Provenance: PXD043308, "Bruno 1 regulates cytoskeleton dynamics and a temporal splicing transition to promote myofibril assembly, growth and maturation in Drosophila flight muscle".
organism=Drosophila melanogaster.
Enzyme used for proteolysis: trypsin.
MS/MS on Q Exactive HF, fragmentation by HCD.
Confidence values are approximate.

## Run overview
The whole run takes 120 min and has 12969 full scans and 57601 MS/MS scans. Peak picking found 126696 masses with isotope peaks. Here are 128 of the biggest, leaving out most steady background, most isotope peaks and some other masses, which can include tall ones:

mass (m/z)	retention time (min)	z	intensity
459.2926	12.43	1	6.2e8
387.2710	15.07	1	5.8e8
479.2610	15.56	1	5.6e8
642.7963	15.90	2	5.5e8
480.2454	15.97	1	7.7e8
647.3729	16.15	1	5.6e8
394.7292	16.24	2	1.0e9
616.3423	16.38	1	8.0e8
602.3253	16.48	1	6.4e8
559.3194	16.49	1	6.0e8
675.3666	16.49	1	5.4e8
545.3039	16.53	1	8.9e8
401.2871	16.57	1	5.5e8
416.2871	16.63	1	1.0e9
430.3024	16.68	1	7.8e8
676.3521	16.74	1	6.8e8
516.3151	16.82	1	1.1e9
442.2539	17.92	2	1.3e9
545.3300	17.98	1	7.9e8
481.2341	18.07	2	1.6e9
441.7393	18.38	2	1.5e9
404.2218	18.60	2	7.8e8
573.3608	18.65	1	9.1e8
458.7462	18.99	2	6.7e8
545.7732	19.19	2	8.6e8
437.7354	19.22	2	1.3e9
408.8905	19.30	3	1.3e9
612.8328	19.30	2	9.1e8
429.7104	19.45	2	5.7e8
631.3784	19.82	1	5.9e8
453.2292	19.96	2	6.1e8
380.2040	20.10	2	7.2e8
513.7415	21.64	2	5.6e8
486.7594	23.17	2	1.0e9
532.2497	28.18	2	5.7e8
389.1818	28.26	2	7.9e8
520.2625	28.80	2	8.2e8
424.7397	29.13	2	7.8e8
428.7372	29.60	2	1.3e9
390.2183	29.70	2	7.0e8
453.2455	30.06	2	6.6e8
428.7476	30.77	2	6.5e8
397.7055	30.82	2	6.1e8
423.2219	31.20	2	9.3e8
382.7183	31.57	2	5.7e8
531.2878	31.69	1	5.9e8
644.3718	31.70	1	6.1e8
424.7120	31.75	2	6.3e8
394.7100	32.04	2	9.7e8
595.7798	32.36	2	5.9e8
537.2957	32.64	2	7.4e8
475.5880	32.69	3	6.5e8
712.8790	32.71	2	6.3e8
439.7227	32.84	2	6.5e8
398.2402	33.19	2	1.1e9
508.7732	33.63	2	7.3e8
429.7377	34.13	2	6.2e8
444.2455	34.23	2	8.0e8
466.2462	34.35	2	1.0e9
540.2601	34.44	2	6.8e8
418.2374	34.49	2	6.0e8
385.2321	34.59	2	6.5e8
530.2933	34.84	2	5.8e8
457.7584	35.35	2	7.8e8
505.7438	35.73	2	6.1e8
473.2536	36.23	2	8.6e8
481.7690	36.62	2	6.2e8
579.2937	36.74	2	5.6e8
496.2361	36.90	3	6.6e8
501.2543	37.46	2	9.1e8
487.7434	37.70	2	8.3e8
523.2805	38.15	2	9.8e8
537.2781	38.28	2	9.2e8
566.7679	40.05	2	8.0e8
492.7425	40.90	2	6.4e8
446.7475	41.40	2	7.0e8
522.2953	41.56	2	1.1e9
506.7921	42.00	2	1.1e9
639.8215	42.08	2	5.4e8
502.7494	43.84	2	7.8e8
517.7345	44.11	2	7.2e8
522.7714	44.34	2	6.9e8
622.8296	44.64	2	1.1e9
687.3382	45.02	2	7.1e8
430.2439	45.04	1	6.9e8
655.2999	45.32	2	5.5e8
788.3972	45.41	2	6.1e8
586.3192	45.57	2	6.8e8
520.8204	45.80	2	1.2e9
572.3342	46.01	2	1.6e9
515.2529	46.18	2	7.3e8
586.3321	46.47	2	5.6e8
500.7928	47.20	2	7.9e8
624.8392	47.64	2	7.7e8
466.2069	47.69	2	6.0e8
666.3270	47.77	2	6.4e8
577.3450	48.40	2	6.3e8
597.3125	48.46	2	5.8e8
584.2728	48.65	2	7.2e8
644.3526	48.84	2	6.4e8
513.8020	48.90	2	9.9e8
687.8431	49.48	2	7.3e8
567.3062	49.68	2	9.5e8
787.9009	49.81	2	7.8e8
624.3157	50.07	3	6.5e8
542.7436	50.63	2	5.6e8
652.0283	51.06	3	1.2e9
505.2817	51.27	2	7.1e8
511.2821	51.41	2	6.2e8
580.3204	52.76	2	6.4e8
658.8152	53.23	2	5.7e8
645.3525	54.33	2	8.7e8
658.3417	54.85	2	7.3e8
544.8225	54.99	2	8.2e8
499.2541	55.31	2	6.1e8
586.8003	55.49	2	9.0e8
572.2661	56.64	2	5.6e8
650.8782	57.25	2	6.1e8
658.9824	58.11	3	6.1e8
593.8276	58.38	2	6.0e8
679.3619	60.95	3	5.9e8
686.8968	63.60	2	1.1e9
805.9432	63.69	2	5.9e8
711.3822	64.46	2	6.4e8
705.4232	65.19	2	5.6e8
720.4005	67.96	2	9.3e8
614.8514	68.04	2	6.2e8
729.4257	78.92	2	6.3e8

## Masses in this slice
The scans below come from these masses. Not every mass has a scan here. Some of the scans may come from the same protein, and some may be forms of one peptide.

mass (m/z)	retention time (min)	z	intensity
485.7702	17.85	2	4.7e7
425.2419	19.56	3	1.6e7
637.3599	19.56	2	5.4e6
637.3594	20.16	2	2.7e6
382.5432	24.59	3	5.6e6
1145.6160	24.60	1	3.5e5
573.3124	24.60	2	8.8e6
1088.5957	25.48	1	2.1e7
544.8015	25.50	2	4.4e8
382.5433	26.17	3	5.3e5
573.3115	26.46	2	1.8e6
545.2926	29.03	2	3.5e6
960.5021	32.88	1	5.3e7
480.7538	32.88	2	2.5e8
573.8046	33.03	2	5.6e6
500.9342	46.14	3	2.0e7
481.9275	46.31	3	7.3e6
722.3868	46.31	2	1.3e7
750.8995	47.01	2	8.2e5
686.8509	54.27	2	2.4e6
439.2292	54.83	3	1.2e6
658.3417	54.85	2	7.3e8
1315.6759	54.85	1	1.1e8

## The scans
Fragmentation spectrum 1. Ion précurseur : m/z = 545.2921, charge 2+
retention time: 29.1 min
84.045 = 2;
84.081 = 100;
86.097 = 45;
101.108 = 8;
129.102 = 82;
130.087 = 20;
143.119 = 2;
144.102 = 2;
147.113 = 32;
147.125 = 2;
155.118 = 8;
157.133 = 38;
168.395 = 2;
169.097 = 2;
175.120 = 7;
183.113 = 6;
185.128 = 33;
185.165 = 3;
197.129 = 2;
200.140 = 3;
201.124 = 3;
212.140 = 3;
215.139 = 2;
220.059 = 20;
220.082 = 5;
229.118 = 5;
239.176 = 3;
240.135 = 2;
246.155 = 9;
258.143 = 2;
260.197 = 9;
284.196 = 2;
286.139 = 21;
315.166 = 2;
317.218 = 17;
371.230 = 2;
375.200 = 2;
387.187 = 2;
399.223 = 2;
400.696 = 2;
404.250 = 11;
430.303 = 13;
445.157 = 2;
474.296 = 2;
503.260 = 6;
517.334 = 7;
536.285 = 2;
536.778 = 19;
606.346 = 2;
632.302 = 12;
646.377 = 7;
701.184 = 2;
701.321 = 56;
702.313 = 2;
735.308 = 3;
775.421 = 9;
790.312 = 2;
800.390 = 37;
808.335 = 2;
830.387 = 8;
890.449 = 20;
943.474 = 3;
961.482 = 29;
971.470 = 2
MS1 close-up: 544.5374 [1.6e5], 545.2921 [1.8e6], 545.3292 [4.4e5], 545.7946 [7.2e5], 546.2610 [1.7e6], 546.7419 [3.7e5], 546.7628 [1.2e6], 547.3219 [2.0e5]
Rank 1: KADQ[+0.9840]EISGLK (confidence 99%)
Protein: Myosin heavy chain, muscle (Mhc, P05661)
Fragment ions: {"y(1)": 147.113, "y(2)": 260.197, "y(3)": 317.218, "y(4)": 404.250, "y(5)": 517.334, "y(6)": 646.377, "y(7)": 775.421, "y(8)": 890.449, "y(9)": 961.482, "b(2)": 200.140, "b(3)": 315.166, "b(7)++": 387.187, "b(8)": 830.387, "b(9)": 943.474, "y(1)-H2O": 129.102, "y(1)-NH3": 130.087, "b(2)-NH3": 183.113, "a(1)": 101.108, "precursor-H2O++": 536.285, "precursor-NH3++": 536.778, "internal ISG-H2O": 240.135, "internal ISG": 258.143, "internal ISGL": 371.230, "internal ADQ[+0.9840]E": 445.157, "E-H2O immonium": 84.045, "K-NH3 immonium": 84.081, "L/I immonium": 86.097}

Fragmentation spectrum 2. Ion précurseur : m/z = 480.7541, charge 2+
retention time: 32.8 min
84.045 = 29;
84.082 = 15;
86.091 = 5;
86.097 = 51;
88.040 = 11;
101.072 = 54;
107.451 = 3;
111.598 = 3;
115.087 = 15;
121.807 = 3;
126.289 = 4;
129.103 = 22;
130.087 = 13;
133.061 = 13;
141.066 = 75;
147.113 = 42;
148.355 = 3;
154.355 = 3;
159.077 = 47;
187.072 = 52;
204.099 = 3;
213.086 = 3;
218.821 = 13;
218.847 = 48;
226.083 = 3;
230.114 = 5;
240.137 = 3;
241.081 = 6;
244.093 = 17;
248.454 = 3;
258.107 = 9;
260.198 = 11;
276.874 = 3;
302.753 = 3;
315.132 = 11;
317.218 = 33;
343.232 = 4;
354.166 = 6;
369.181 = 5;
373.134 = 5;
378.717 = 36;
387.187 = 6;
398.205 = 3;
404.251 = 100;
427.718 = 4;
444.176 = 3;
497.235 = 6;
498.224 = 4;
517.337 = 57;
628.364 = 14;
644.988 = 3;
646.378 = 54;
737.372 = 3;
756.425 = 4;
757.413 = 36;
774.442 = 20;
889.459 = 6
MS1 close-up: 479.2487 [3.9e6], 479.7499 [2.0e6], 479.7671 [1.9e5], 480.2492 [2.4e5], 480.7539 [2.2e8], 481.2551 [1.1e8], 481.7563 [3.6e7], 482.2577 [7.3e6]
Relative to scan 1, the neutral mass is about 129.08 Da lighter. The peaks in common include scan 1's y(1), y(2), y(3), y(4), y(5) and y(6).
Rank 1: ADQEISGLK (confidence 99%)
Protein: Myosin heavy chain, muscle (Mhc, P05661)
Fragment ions: {"y(1)": 147.113, "y(2)": 260.198, "y(3)": 317.218, "y(4)": 404.251, "y(5)": 517.337, "y(6)": 646.378, "y(7)": 774.442, "y(8)": 889.459, "b(2)": 187.072, "b(3)": 315.132, "b(4)": 444.176, "y(1)-H2O": 129.103, "y(1)-NH3": 130.087, "y(6)-H2O": 628.364, "y(7)-H2O": 756.425, "y(7)-NH3": 757.413, "y(7)-H2O++": 378.717, "a(2)": 159.077, "internal QE-CO": 230.114, "internal DQ": 244.093, "internal QE": 258.107, "internal DQE": 373.134, "internal EISG": 387.187, "E-H2O immonium": 84.045, "K-NH3 immonium": 84.082, "L/I immonium": 86.097, "D immonium": 88.040, "Q immonium": 101.072}

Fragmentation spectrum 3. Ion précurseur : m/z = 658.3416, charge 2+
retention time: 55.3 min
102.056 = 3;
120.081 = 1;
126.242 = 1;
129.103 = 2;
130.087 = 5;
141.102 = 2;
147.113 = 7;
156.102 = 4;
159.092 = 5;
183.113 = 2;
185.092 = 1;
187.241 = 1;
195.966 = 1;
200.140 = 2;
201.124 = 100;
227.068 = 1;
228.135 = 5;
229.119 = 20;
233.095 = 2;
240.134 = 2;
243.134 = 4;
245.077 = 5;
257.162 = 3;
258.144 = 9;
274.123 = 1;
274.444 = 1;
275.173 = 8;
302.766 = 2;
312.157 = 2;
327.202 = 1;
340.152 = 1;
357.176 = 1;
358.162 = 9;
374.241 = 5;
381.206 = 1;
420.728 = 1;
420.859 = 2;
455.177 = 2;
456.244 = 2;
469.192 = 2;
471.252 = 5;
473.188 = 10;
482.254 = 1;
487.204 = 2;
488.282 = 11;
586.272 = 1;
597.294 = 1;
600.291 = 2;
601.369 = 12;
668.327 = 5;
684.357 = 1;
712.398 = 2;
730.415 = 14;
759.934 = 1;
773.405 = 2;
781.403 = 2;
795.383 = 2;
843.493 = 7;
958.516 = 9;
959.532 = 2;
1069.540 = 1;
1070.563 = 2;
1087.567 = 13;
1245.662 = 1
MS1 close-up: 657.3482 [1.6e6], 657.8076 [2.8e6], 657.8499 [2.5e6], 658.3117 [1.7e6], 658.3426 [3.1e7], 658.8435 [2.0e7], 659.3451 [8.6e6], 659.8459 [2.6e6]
Rank 1: DIEDLELNVQK (confidence 99%)
Protein: Myosin heavy chain, muscle (Mhc, P05661)
Fragment ions: {"y(1)": 147.113, "y(2)": 275.173, "y(3)": 374.241, "y(4)": 488.282, "y(5)": 601.369, "y(6)": 730.415, "y(7)": 843.493, "y(8)": 958.516, "y(9)": 1087.567, "b(2)": 229.119, "b(3)": 358.162, "b(4)": 473.188, "b(5)": 586.272, "y(1)-H2O": 129.103, "y(1)-NH3": 130.087, "y(2)-H2O": 257.162, "y(2)-NH3": 258.144, "y(4)-NH3": 471.252, "y(6)-H2O": 712.398, "b(3)-H2O": 340.152, "b(4)-H2O": 455.177, "a(2)": 201.124, "internal LN-CO": 200.140, "internal ED-H2O": 227.068, "internal LN": 228.135, "internal IE": 243.134, "internal ED": 245.077, "internal LNV": 327.202, "internal ELN": 357.176, "internal ELNV": 456.244, "internal EDLE": 487.204, "E immonium": 102.056}

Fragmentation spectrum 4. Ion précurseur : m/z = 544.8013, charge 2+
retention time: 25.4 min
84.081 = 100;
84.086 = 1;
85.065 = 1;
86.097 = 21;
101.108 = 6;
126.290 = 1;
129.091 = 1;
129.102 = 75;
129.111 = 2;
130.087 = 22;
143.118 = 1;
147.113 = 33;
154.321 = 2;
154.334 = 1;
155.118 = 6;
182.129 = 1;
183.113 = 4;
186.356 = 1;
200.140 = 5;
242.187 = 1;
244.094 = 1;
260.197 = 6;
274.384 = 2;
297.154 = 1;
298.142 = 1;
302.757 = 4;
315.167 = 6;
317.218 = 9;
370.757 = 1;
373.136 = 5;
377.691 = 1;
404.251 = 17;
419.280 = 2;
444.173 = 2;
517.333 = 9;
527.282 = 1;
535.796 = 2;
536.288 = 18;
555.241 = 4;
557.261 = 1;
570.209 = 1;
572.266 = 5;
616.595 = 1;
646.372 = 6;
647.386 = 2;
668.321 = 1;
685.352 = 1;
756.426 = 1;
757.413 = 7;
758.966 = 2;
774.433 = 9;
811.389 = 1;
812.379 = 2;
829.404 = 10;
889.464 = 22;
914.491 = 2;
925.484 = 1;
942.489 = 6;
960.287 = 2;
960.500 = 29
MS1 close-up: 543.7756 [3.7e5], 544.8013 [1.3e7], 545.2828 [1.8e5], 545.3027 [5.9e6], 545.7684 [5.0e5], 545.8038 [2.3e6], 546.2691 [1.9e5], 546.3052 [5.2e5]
Compared with scan 1, this peptide measures about 0.98 Da lighter. The peaks in common include scan 1's b(2), b(3), y(1), y(2), y(3), y(4), y(5) and y(6). Moved by the same mass: scan 1's b(8) to 829.404, b(9) to 942.489, y(7) to 774.433, y(8) to 889.464, y(9) to 960.500.
Rank 1: KADQEISGLK (confidence 99%)
Protein: Myosin heavy chain, muscle (Mhc, P05661)
Fragment ions: {"y(1)": 147.113, "y(2)": 260.197, "y(3)": 317.218, "y(4)": 404.251, "y(5)": 517.333, "y(6)": 646.372, "y(7)": 774.433, "y(8)": 889.464, "y(9)": 960.500, "b(2)": 200.140, "b(3)": 315.167, "b(5)": 572.266, "b(6)": 685.352, "b(8)": 829.404, "b(9)": 942.489, "y(1)-H2O": 129.102, "y(1)-NH3": 130.087, "y(2)-H2O": 242.187, "y(7)-H2O": 756.426, "y(7)-NH3": 757.413, "b(2)-H2O": 182.129, "b(2)-NH3": 183.113, "b(3)-H2O": 297.154, "b(3)-NH3": 298.142, "b(5)-NH3": 555.241, "b(6)-NH3": 668.321, "b(7)-H2O++": 377.691, "b(8)-H2O": 811.389, "b(8)-NH3": 812.379, "a(1)": 101.108, "a(9)": 914.491, "precursor-H2O++": 535.796, "precursor-NH3++": 536.288, "internal DQ": 244.094, "internal DQE": 373.136, "internal ADQE": 444.173, "K-NH3 immonium": 84.081, "L/I immonium": 86.097}

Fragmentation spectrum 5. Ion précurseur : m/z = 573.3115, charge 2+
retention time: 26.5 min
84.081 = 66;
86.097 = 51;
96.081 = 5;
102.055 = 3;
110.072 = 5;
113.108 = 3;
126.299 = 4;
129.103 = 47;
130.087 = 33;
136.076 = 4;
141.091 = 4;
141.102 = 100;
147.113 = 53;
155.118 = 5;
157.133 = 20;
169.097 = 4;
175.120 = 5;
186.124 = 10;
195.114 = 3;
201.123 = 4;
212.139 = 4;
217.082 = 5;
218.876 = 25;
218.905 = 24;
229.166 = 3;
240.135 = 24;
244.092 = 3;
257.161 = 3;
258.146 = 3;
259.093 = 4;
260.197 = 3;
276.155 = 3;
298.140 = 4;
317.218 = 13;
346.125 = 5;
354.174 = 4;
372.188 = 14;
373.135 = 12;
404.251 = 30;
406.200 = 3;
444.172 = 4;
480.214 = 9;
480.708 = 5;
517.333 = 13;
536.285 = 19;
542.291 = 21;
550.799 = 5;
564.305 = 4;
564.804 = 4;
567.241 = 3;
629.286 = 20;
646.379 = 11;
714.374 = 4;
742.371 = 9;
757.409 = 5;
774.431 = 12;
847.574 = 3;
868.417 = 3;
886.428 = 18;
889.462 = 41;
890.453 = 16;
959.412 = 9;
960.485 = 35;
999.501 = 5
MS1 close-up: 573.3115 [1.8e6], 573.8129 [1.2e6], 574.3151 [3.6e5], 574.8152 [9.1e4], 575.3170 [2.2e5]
Relative to scan 4, the neutral mass is about 57.02 Da heavier. Shared peaks include scan 4's y(1), y(2), y(3), y(4), y(5), y(6), y(7) and y(8). Moved by the same mass: scan 4's b(2) to 257.161, b(3) to 372.188, b(5) to 629.286, b(6) to 742.371, b(8) to 886.428.
Rank 1: K[+57.0215]ADQEISGLK (confidence 70%) / [+57.0215]-KADQEISGLK (confidence 20%)
The doubt is over which residue is modified.
Protein: Myosin heavy chain, muscle (Mhc, P05661)
Fragment ions (top candidate): {"y(1)": 147.113, "y(2)": 260.197, "y(3)": 317.218, "y(4)": 404.251, "y(5)": 517.333, "y(6)": 646.379, "y(7)": 774.431, "y(8)": 889.462, "b(2)": 257.161, "b(3)": 372.188, "b(5)": 629.286, "b(6)": 742.371, "b(8)": 886.428, "b(9)": 999.501, "y(1)-H2O": 129.103, "y(1)-NH3": 130.087, "y(7)-NH3": 757.409, "b(2)-NH3": 240.135, "b(3)-H2O": 354.174, "b(7)-H2O++": 406.200, "b(8)-H2O": 868.417, "a(2)": 229.166, "a(6)": 714.374, "precursor-H2O++": 564.305, "precursor-NH3++": 564.804, "internal IS": 201.123, "internal DQ": 244.092, "internal ISG": 258.146, "internal DQE": 373.135, "internal ADQE": 444.172, "K-NH3 immonium": 84.081, "L/I immonium": 86.097, "E immonium": 102.055}

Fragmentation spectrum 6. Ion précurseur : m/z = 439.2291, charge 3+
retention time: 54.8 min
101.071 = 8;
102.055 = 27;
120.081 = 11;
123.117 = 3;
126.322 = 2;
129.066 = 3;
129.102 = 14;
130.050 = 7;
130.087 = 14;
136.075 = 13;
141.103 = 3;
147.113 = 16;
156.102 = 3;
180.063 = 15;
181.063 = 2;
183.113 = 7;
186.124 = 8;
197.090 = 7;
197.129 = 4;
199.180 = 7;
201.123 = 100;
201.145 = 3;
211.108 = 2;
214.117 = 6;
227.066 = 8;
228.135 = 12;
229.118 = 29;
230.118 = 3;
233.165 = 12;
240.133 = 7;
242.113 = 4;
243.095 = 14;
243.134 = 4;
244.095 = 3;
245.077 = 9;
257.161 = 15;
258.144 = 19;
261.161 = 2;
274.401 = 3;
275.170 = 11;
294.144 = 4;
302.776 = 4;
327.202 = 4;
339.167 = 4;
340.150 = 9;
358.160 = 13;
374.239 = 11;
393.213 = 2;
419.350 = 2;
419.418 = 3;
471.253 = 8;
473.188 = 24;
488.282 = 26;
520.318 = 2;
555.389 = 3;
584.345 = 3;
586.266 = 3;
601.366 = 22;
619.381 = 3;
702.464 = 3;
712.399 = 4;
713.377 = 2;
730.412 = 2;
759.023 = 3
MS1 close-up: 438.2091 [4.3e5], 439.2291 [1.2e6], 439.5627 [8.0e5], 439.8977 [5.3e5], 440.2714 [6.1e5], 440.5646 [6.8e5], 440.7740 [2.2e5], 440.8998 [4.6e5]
Same neutral mass as scan 3, at another charge and at about the same time. Shared peaks include that scan's b(4), b(5), y(1), y(2), y(3), y(4), y(5) and y(6).
Rank 1: DIEDLELNVQK (confidence 99%)
Protein: Myosin heavy chain, muscle (Mhc, P05661)
Fragment ions: {"y(1)": 147.113, "y(2)": 275.170, "y(3)": 374.239, "y(4)": 488.282, "y(5)": 601.366, "y(6)": 730.412, "b(2)": 229.118, "b(3)": 358.160, "b(4)": 473.188, "b(5)": 586.266, "y(1)-H2O": 129.102, "y(1)-NH3": 130.087, "y(2)-H2O": 257.161, "y(2)-NH3": 258.144, "y(4)-NH3": 471.253, "y(5)-NH3": 584.345, "y(6)-H2O": 712.399, "y(6)-NH3": 713.377, "b(2)-H2O": 211.108, "b(3)-H2O": 340.150, "a(2)": 201.123, "internal NV-CO": 186.124, "internal NV": 214.117, "internal ED-H2O": 227.066, "internal LN": 228.135, "internal IE": 243.134, "internal ED": 245.077, "internal LNV": 327.202, "Q immonium": 101.071, "E immonium": 102.055}

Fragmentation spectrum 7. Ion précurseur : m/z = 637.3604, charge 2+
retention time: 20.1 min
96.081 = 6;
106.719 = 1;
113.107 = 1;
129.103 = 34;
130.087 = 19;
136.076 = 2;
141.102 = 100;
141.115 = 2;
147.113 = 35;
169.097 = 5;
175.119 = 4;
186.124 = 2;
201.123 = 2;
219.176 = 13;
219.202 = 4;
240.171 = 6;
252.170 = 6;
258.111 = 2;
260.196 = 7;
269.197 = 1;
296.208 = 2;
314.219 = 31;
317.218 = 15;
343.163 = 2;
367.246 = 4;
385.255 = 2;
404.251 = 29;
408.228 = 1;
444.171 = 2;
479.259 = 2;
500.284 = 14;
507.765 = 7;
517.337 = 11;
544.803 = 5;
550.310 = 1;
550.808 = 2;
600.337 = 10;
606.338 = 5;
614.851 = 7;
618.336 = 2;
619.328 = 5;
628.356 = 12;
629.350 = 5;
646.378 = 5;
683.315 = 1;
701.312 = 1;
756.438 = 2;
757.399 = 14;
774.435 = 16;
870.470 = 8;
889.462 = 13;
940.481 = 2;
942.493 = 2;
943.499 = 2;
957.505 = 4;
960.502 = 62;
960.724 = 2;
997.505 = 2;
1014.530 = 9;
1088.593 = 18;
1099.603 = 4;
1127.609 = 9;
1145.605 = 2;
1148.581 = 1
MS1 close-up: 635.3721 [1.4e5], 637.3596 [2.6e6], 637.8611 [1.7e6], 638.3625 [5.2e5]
Compared with scan 4, this peptide measures about 185.12 Da heavier. Recurring here: scan 4's y(2), y(3), y(4), y(5), y(6), y(7), y(8) and y(9). Shifted by that mass: that scan's b(2) to 385.255 (b(3) here), b(3) to 500.284 (b(4) here), b(6) to 870.470 (b(7) here), b(8) to 1014.530 (b(9) here), b(9) to 1127.609 (b(10) here).
Rank 1: [+57.0215]-KKADQEISGLK (confidence 60%) / K[+57.0215]KADQEISGLK (confidence 30%)
The doubt is over which residue is modified.
Protein: Myosin heavy chain, muscle (Mhc, P05661)
Fragment ions (top candidate): {"y(1)": 147.113, "y(2)": 260.196, "y(3)": 317.218, "y(4)": 404.251, "y(5)": 517.337, "y(6)": 646.378, "y(7)": 774.435, "y(8)": 889.462, "y(9)": 960.502, "y(10)": 1088.593, "y(10)++": 544.803, "b(1)": 186.124, "b(2)": 314.219, "b(3)": 385.255, "b(4)": 500.284, "b(7)": 870.470, "b(8)": 957.505, "b(8)++": 479.259, "b(9)": 1014.530, "b(9)++": 507.765, "b(10)": 1127.609, "y(1)-H2O": 129.103, "y(1)-NH3": 130.087, "y(6)-NH3": 629.350, "y(9)-H2O": 942.493, "b(2)-H2O": 296.208, "b(3)-H2O": 367.246, "b(8)-NH3": 940.481, "b(9)-NH3": 997.505, "precursor-H2O++": 628.356, "internal IS": 201.123, "internal QE": 258.111, "internal ADQE": 444.171, "y(9)-H2O M+1": 943.499}

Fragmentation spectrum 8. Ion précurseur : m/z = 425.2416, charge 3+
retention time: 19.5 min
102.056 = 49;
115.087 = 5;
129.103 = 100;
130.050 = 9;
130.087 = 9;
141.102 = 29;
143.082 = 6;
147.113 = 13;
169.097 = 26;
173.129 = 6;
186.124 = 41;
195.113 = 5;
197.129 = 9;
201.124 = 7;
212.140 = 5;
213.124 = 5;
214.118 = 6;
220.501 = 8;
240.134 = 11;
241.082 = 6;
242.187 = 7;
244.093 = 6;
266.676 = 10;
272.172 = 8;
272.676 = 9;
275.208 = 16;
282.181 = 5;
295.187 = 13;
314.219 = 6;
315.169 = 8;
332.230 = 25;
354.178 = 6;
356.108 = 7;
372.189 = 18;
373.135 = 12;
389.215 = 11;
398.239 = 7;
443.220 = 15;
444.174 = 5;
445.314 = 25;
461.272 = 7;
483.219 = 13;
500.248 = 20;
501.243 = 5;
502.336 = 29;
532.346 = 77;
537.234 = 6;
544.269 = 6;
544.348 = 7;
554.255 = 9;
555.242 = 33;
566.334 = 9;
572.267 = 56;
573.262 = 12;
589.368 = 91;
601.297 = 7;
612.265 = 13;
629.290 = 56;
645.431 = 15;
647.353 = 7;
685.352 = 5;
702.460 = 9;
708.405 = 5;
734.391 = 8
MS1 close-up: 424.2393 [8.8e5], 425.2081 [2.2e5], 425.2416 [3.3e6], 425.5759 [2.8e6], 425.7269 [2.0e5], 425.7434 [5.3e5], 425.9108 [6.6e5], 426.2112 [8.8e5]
Rank 1: K[+57.0215]ADQEISGLKK (confidence 60%) / [+57.0215]-KADQEISGLKK (confidence 15%) / something unlisted (confidence 25%)
The doubt is over which residue is modified.
Protein: Myosin heavy chain, muscle (Mhc, P05661), if the peptide is right
Fragment ions (top candidate): {"y(1)": 147.113, "y(2)": 275.208, "y(4)": 445.314, "y(5)": 532.346, "y(5)++": 266.676, "y(6)": 645.431, "b(3)": 372.189, "b(4)": 500.248, "b(5)": 629.290, "y(1)-H2O": 129.103, "y(1)-NH3": 130.087, "b(2)-NH3": 240.134, "b(3)-H2O": 354.178, "b(4)-NH3": 483.219, "b(5)-NH3": 612.265, "a(5)": 601.297, "internal DQE": 373.135, "internal ADQE": 444.174, "E immonium": 102.056}

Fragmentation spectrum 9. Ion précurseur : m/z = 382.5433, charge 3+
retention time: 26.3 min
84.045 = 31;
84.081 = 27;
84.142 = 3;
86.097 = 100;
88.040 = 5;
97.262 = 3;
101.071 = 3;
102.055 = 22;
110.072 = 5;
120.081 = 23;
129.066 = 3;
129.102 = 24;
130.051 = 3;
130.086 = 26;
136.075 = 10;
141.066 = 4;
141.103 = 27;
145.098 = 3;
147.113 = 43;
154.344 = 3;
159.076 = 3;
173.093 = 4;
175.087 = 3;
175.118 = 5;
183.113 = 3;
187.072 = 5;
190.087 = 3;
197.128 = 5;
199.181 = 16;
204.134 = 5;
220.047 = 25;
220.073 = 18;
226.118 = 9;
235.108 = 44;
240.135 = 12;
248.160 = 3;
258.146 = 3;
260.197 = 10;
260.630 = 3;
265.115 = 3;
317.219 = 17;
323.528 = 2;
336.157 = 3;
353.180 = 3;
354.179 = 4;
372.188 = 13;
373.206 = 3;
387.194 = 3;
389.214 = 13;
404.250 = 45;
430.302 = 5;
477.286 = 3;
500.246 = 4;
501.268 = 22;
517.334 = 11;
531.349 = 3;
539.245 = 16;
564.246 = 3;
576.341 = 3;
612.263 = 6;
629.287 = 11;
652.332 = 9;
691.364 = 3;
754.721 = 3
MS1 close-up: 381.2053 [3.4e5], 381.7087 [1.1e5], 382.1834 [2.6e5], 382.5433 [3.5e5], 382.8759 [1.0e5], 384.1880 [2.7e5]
Rank 1: K[+57.0215]ADQEISGLK (confidence 30%) / [+57.0215]-KADQEISGLK (confidence 30%) / KAD[+57.0215]QEISGLK (confidence 10%) / something unlisted (confidence 30%)
The doubt is over which residue is modified.
Protein: Myosin heavy chain, muscle (Mhc, P05661), if the peptide is right
Fragment ions (top candidate): {"y(1)": 147.113, "y(2)": 260.197, "y(3)": 317.219, "y(4)": 404.250, "y(5)": 517.334, "b(3)": 372.188, "b(4)": 500.246, "b(5)": 629.287, "y(1)-H2O": 129.102, "y(1)-NH3": 130.086, "b(2)-NH3": 240.135, "b(2)-H2O++": 120.081, "b(3)-H2O": 354.179, "b(5)-NH3": 612.263, "internal AD-CO": 159.076, "internal AD": 187.072, "internal ISG": 258.146, "E-H2O immonium": 84.045, "K-NH3 immonium": 84.081, "L/I immonium": 86.097, "D immonium": 88.040, "Q immonium": 101.071, "E immonium": 102.055}

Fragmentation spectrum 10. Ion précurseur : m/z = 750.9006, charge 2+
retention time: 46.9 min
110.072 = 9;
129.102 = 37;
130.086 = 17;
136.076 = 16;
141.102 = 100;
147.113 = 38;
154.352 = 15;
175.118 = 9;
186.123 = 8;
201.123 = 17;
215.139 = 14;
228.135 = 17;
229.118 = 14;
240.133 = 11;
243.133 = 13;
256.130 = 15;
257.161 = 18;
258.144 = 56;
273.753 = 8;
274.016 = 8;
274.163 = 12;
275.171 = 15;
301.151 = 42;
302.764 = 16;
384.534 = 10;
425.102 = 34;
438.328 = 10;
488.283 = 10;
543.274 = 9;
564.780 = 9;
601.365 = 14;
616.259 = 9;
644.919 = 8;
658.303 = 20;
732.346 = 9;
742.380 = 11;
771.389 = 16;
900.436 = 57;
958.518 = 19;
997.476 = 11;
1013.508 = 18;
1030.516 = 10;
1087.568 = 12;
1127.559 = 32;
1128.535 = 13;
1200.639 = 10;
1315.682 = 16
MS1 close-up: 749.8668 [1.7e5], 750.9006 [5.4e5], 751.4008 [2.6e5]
Compared with scan 3, this peptide measures about 185.12 Da heavier. Shared peaks include that scan's y(1), y(2), y(4), y(5), y(8) and y(9). Moved by the same mass: that scan's b(3) to 543.274 (b(4) here), b(4) to 658.303 (b(5) here), b(5) to 771.389 (b(6) here).
Rank 1: K[+57.0215]DIEDLELNVQK (confidence 85%) / something unlisted (confidence 15%)
Protein: Myosin heavy chain, muscle (Mhc, P05661)
Fragment ions: {"y(1)": 147.113, "y(2)": 275.171, "y(4)": 488.283, "y(5)": 601.365, "y(8)": 958.518, "y(9)": 1087.568, "y(10)": 1200.639, "y(11)": 1315.682, "b(2)": 301.151, "b(4)": 543.274, "b(5)": 658.303, "b(6)": 771.389, "b(7)": 900.436, "b(8)": 1013.508, "b(9)": 1127.559, "y(1)-H2O": 129.102, "y(1)-NH3": 130.086, "y(2)-H2O": 257.161, "y(2)-NH3": 258.144, "precursor-NH3++": 742.380, "internal DI-CO": 201.123, "internal IE-CO": 215.139, "internal LN": 228.135, "internal DI": 229.118, "internal IE": 243.133}

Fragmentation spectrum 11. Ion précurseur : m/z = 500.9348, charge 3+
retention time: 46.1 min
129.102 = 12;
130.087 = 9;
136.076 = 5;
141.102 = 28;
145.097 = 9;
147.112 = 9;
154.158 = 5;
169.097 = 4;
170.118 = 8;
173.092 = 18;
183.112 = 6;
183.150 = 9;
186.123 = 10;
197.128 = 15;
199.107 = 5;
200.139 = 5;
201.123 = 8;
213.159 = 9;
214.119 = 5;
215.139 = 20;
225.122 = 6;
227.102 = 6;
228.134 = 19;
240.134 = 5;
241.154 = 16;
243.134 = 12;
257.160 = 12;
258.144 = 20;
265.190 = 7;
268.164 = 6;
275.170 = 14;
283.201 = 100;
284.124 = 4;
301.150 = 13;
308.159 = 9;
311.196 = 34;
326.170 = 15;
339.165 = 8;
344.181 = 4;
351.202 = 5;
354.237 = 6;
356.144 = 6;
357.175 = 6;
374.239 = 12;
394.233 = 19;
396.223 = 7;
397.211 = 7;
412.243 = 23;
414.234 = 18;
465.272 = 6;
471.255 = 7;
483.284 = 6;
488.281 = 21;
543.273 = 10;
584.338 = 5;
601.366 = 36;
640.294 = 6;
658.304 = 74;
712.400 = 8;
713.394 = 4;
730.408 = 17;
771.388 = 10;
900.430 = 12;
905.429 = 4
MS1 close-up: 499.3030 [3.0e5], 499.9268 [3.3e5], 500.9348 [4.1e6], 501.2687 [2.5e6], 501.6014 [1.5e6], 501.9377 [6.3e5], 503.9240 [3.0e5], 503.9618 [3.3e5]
Rank 1: K[+57.0215]DIEDLELNVQK (confidence 50%) / [+57.0215]-KDIEDLELNVQK (confidence 40%)
The doubt is over which residue is modified.
Protein: Myosin heavy chain, muscle (Mhc, P05661)
Fragment ions (top candidate): {"y(1)": 147.112, "y(2)": 275.170, "y(3)": 374.239, "y(4)": 488.281, "y(5)": 601.366, "y(6)": 730.408, "b(2)": 301.150, "b(3)": 414.234, "b(4)": 543.273, "b(5)": 658.304, "b(6)": 771.388, "b(7)": 900.430, "y(1)-H2O": 129.102, "y(1)-NH3": 130.087, "y(2)-H2O": 257.160, "y(2)-NH3": 258.144, "y(4)-NH3": 471.255, "y(5)-NH3": 584.338, "y(6)-H2O": 712.400, "b(2)-NH3": 284.124, "b(3)-H2O": 396.223, "b(3)-NH3": 397.211, "b(3)-NH3++": 199.107, "b(5)-H2O": 640.294, "internal ELN-H2O": 339.165, "internal ELN": 357.175}

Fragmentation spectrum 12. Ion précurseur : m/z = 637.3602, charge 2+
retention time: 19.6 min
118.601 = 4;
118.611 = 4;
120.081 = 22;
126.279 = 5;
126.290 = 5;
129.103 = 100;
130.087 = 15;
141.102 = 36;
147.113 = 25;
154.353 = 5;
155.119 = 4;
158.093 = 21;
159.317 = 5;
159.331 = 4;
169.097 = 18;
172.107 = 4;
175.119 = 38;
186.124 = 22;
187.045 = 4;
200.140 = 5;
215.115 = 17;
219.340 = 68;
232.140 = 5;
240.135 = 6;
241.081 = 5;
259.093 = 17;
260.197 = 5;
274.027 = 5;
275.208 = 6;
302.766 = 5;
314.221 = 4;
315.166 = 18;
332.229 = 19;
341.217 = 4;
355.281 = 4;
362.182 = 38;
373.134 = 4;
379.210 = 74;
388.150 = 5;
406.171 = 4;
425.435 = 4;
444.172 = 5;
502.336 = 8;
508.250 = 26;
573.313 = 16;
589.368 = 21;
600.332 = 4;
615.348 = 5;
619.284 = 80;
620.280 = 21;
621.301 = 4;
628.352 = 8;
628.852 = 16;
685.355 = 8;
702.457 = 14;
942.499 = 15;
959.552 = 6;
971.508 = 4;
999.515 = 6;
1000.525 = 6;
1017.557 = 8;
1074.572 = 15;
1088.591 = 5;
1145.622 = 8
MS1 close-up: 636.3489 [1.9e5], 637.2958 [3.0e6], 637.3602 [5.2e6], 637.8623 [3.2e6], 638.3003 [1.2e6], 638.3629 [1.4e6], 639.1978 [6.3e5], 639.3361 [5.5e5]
Compared with scan 4, this peptide measures about 185.12 Da heavier. The peaks in common include scan 4's b(2), b(3), b(6), b(9) and y(1). Moved by the same mass: that scan's y(3) to 502.336 (y(4) here), y(4) to 589.368 (y(5) here), y(5) to 702.457 (y(6) here), y(7) to 959.552 (y(8) here), y(8) to 1074.572 (y(9) here).
Rank 1: KADQEISGLK[+57.0215]K (confidence 75%) / something unlisted (confidence 25%)
Protein: Myosin heavy chain, muscle (Mhc, P05661), if the peptide is right
Fragment ions: {"y(1)": 147.113, "y(2)": 332.229, "y(4)": 502.336, "y(5)": 589.368, "y(6)": 702.457, "y(8)": 959.552, "y(9)": 1074.572, "y(10)": 1145.622, "y(10)++": 573.313, "b(2)": 200.140, "b(3)": 315.166, "b(6)": 685.355, "b(9)": 942.499, "y(1)-H2O": 129.103, "y(1)-NH3": 130.087, "y(2)-H2O": 314.221, "precursor-H2O++": 628.352, "precursor-NH3++": 628.852, "internal DQE": 373.134, "internal ADQE": 444.172}

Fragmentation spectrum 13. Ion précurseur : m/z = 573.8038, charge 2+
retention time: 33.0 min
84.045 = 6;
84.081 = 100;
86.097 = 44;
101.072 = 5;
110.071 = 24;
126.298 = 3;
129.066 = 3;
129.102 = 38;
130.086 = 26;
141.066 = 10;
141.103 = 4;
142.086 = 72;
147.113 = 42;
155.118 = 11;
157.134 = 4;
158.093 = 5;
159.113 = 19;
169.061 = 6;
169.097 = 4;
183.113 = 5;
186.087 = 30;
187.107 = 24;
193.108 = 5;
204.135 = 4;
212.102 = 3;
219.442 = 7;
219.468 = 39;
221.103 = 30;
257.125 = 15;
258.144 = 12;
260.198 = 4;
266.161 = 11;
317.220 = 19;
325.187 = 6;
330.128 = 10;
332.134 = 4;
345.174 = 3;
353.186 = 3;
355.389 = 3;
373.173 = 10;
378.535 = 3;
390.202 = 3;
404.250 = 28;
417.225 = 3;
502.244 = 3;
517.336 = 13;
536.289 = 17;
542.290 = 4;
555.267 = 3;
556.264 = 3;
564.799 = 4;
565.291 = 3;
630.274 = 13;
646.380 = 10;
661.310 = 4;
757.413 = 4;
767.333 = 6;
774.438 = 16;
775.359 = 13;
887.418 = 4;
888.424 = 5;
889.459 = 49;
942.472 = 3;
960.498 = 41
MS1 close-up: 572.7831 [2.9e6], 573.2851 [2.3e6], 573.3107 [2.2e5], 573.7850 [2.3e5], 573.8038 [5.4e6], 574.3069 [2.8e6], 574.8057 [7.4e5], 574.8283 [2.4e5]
Compared with scan 4, this peptide measures about 58.01 Da heavier. Recurring here: that scan's y(2), y(3), y(4), y(5), y(6), y(7), y(8) and y(9). Shifted by that mass: scan 4's b(2) to 258.144, b(3) to 373.173, b(5) to 630.274, b(8) to 887.418.
Rank 1: K[+58.0055]ADQEISGLK (confidence 75%) / something unlisted (confidence 25%)
Protein: Myosin heavy chain, muscle (Mhc, P05661), if the peptide is right
Fragment ions: {"y(1)": 147.113, "y(2)": 260.198, "y(3)": 317.220, "y(4)": 404.250, "y(5)": 517.336, "y(6)": 646.380, "y(7)": 774.438, "y(8)": 889.459, "y(9)": 960.498, "b(2)": 258.144, "b(3)": 373.173, "b(5)": 630.274, "b(8)": 887.418, "y(1)-H2O": 129.102, "y(1)-NH3": 130.086, "y(7)-NH3": 757.413, "a(1)": 159.113, "a(3)": 345.174, "precursor-H2O++": 564.799, "precursor-NH3++": 565.291, "E-H2O immonium": 84.045, "K-NH3 immonium": 84.081, "L/I immonium": 86.097, "Q immonium": 101.072, "b(8) M+1": 888.424}

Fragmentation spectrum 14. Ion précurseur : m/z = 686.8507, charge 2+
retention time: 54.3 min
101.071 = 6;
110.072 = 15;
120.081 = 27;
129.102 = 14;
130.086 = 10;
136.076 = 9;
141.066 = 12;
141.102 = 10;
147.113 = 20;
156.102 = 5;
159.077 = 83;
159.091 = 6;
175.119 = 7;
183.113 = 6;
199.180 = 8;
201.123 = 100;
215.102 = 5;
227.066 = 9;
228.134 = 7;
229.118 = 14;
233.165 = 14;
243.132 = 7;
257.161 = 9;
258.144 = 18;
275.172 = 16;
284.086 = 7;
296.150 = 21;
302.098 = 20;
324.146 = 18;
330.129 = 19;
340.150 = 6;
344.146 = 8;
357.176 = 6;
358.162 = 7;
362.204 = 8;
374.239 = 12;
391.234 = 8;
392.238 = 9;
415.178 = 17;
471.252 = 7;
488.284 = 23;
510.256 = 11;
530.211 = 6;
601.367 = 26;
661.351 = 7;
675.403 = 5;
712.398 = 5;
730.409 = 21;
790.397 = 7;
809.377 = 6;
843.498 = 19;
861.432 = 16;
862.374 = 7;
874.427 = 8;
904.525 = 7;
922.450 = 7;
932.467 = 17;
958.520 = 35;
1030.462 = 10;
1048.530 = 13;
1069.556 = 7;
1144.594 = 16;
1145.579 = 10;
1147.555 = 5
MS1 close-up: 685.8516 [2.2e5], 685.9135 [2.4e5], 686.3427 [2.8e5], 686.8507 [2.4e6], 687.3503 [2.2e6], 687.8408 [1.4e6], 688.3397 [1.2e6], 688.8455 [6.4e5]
Against scan 3, the neutral mass is about 57.02 Da heavier. Recurring here: scan 3's y(1), y(2), y(3), y(4), y(5), y(6), y(7) and y(8). Moved by the same mass: that scan's b(3) to 415.178, b(4) to 530.211, y(9) to 1144.594.
Rank 1: DIE[+57.0215]DLELNVQK (confidence 70%) / [+57.0215]-DIEDLELNVQK (confidence 10%) / something unlisted (confidence 20%)
The doubt is over which residue is modified.
Protein: Myosin heavy chain, muscle (Mhc, P05661)
Fragment ions (top candidate): {"y(1)": 147.113, "y(2)": 275.172, "y(3)": 374.239, "y(4)": 488.284, "y(5)": 601.367, "y(6)": 730.409, "y(7)": 843.498, "y(8)": 958.520, "y(9)": 1144.594, "b(2)": 229.118, "b(3)": 415.178, "b(4)": 530.211, "y(1)-H2O": 129.102, "y(1)-NH3": 130.086, "y(2)-H2O": 257.161, "y(2)-NH3": 258.144, "y(4)-NH3": 471.252, "y(6)-H2O": 712.398, "a(2)": 201.123, "internal LN": 228.134, "internal LE": 243.132, "internal E[+57.0215]D-H2O": 284.086, "internal E[+57.0215]D": 302.098, "internal DLE-H2O": 340.150, "internal ELN": 357.176, "internal DLE": 358.162, "Q immonium": 101.071}

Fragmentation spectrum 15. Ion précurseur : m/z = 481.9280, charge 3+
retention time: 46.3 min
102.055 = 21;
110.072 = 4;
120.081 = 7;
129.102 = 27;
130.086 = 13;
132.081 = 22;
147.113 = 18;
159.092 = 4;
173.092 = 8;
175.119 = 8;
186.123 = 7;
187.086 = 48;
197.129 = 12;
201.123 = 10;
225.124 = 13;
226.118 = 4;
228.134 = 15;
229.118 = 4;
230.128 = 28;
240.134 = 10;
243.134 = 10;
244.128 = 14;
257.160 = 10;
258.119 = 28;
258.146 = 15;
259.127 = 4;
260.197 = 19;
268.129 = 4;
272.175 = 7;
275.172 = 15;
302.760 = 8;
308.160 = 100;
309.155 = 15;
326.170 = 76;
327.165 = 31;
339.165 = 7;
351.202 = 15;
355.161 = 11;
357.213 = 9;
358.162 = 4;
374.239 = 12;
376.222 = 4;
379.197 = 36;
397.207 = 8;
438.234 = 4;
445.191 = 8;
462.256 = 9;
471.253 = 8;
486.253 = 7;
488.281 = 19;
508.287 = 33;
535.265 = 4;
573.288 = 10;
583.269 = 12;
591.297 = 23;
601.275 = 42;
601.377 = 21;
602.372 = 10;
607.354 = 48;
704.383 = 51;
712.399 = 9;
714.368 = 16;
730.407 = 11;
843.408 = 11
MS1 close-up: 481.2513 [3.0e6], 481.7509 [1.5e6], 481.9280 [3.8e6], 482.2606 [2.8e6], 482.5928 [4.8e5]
Against scan 10, the neutral mass is about 57.02 Da lighter. The peaks in common include that scan's y(1), y(2) and y(4). Moved by the same mass: that scan's b(2) to 244.128, b(4) to 486.253, b(5) to 601.275, b(6) to 714.368, b(7) to 843.408.
Rank 1: KDIEDLELNVQK (confidence 99%)
Protein: Myosin heavy chain, muscle (Mhc, P05661)
Fragment ions: {"y(1)": 147.113, "y(2)": 275.172, "y(3)": 374.239, "y(4)": 488.281, "y(6)": 730.407, "b(2)": 244.128, "b(3)": 357.213, "b(4)": 486.253, "b(5)": 601.275, "b(6)": 714.368, "b(7)": 843.408, "y(1)-H2O": 129.102, "y(1)-NH3": 130.086, "y(2)-H2O": 257.160, "y(2)-NH3": 258.146, "y(4)-NH3": 471.253, "y(6)-H2O": 712.399, "b(2)-H2O": 226.118, "b(5)-H2O": 583.269, "a(5)": 573.288, "internal DIE": 358.162, "E immonium": 102.055}

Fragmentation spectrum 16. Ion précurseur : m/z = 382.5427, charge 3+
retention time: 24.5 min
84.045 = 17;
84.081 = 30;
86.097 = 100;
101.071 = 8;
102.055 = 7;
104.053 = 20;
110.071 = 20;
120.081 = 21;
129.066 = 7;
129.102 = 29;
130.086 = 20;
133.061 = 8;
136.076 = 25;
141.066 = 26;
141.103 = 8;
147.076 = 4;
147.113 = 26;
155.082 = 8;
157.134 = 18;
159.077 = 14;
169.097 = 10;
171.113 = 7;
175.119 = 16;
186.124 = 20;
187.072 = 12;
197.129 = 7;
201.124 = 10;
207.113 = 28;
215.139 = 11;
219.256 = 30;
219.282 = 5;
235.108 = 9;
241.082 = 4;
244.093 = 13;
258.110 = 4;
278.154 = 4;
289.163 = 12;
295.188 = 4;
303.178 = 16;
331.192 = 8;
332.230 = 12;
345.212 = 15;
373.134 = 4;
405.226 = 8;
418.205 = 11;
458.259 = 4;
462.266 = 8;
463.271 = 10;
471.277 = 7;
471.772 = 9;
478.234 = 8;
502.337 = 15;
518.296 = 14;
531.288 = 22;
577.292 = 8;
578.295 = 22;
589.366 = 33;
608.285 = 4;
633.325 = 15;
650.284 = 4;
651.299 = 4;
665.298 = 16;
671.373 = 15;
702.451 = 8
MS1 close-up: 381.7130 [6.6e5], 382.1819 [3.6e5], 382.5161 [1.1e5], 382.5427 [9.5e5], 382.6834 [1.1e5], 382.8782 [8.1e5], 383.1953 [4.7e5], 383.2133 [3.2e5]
Compared with scan 2, this peptide measures about 185.11 Da heavier. The peaks in common include scan 2's b(2) and y(1). Moved by the same mass: scan 2's y(3) to 502.337 (y(4) here), y(4) to 589.366 (y(5) here), y(5) to 702.451 (y(6) here).
Rank 1: ADQEISGLK[+57.0215]K (confidence 90%)
Protein: Myosin heavy chain, muscle (Mhc, P05661)
Fragment ions: {"y(1)": 147.113, "y(2)": 332.230, "y(4)": 502.337, "y(5)": 589.366, "y(5)++": 295.188, "y(6)": 702.451, "b(2)": 187.072, "y(1)-H2O": 129.102, "y(1)-NH3": 130.086, "y(8)-H2O++": 471.277, "y(8)-NH3++": 471.772, "a(2)": 159.077, "internal DQE": 373.134, "E-H2O immonium": 84.045, "K-NH3 immonium": 84.081, "L/I immonium": 86.097, "Q immonium": 101.071, "E immonium": 102.055}

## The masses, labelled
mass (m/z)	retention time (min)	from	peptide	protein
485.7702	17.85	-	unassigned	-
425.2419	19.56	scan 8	K[+57.0215]ADQEISGLKK (uncertain)	Mhc, if the peptide is right
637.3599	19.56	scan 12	KADQEISGLK[+57.0215]K (uncertain)	Mhc, if the peptide is right
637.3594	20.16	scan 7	[+57.0215]-KKADQEISGLK (site uncertain)	Mhc
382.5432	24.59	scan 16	ADQEISGLK[+57.0215]K	Mhc
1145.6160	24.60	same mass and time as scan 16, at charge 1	ADQEISGLK[+57.0215]K	Mhc
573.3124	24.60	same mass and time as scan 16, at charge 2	ADQEISGLK[+57.0215]K	Mhc
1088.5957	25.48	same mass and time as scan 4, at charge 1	KADQEISGLK	Mhc
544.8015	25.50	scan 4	KADQEISGLK	Mhc
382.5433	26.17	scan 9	K[+57.0215]ADQEISGLK (only a guess)	Mhc, if the peptide is right
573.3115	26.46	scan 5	K[+57.0215]ADQEISGLK (site uncertain)	Mhc
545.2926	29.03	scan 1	KADQ[+0.9840]EISGLK	Mhc
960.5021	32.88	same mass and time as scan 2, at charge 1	ADQEISGLK	Mhc
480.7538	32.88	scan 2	ADQEISGLK	Mhc
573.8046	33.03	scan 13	K[+58.0055]ADQEISGLK (uncertain)	Mhc, if the peptide is right
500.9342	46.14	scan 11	K[+57.0215]DIEDLELNVQK (site uncertain)	Mhc
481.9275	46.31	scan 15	KDIEDLELNVQK	Mhc
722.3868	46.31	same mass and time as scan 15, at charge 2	KDIEDLELNVQK	Mhc
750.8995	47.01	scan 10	K[+57.0215]DIEDLELNVQK	Mhc
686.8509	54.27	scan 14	DIE[+57.0215]DLELNVQK (site uncertain)	Mhc
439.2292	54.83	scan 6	DIEDLELNVQK	Mhc
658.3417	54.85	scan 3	DIEDLELNVQK	Mhc
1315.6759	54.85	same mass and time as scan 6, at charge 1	DIEDLELNVQK	Mhc

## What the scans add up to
- Scans 1, 2, 3, 4, 5, 6, 7, 10, 11, 14, 15 and 16: 6 peptides of Myosin heavy chain, muscle (Mhc, P05661). These scans cover residues 940-962 of its 1962 residues. Scans 8, 9, 12 and 13 may belong here too.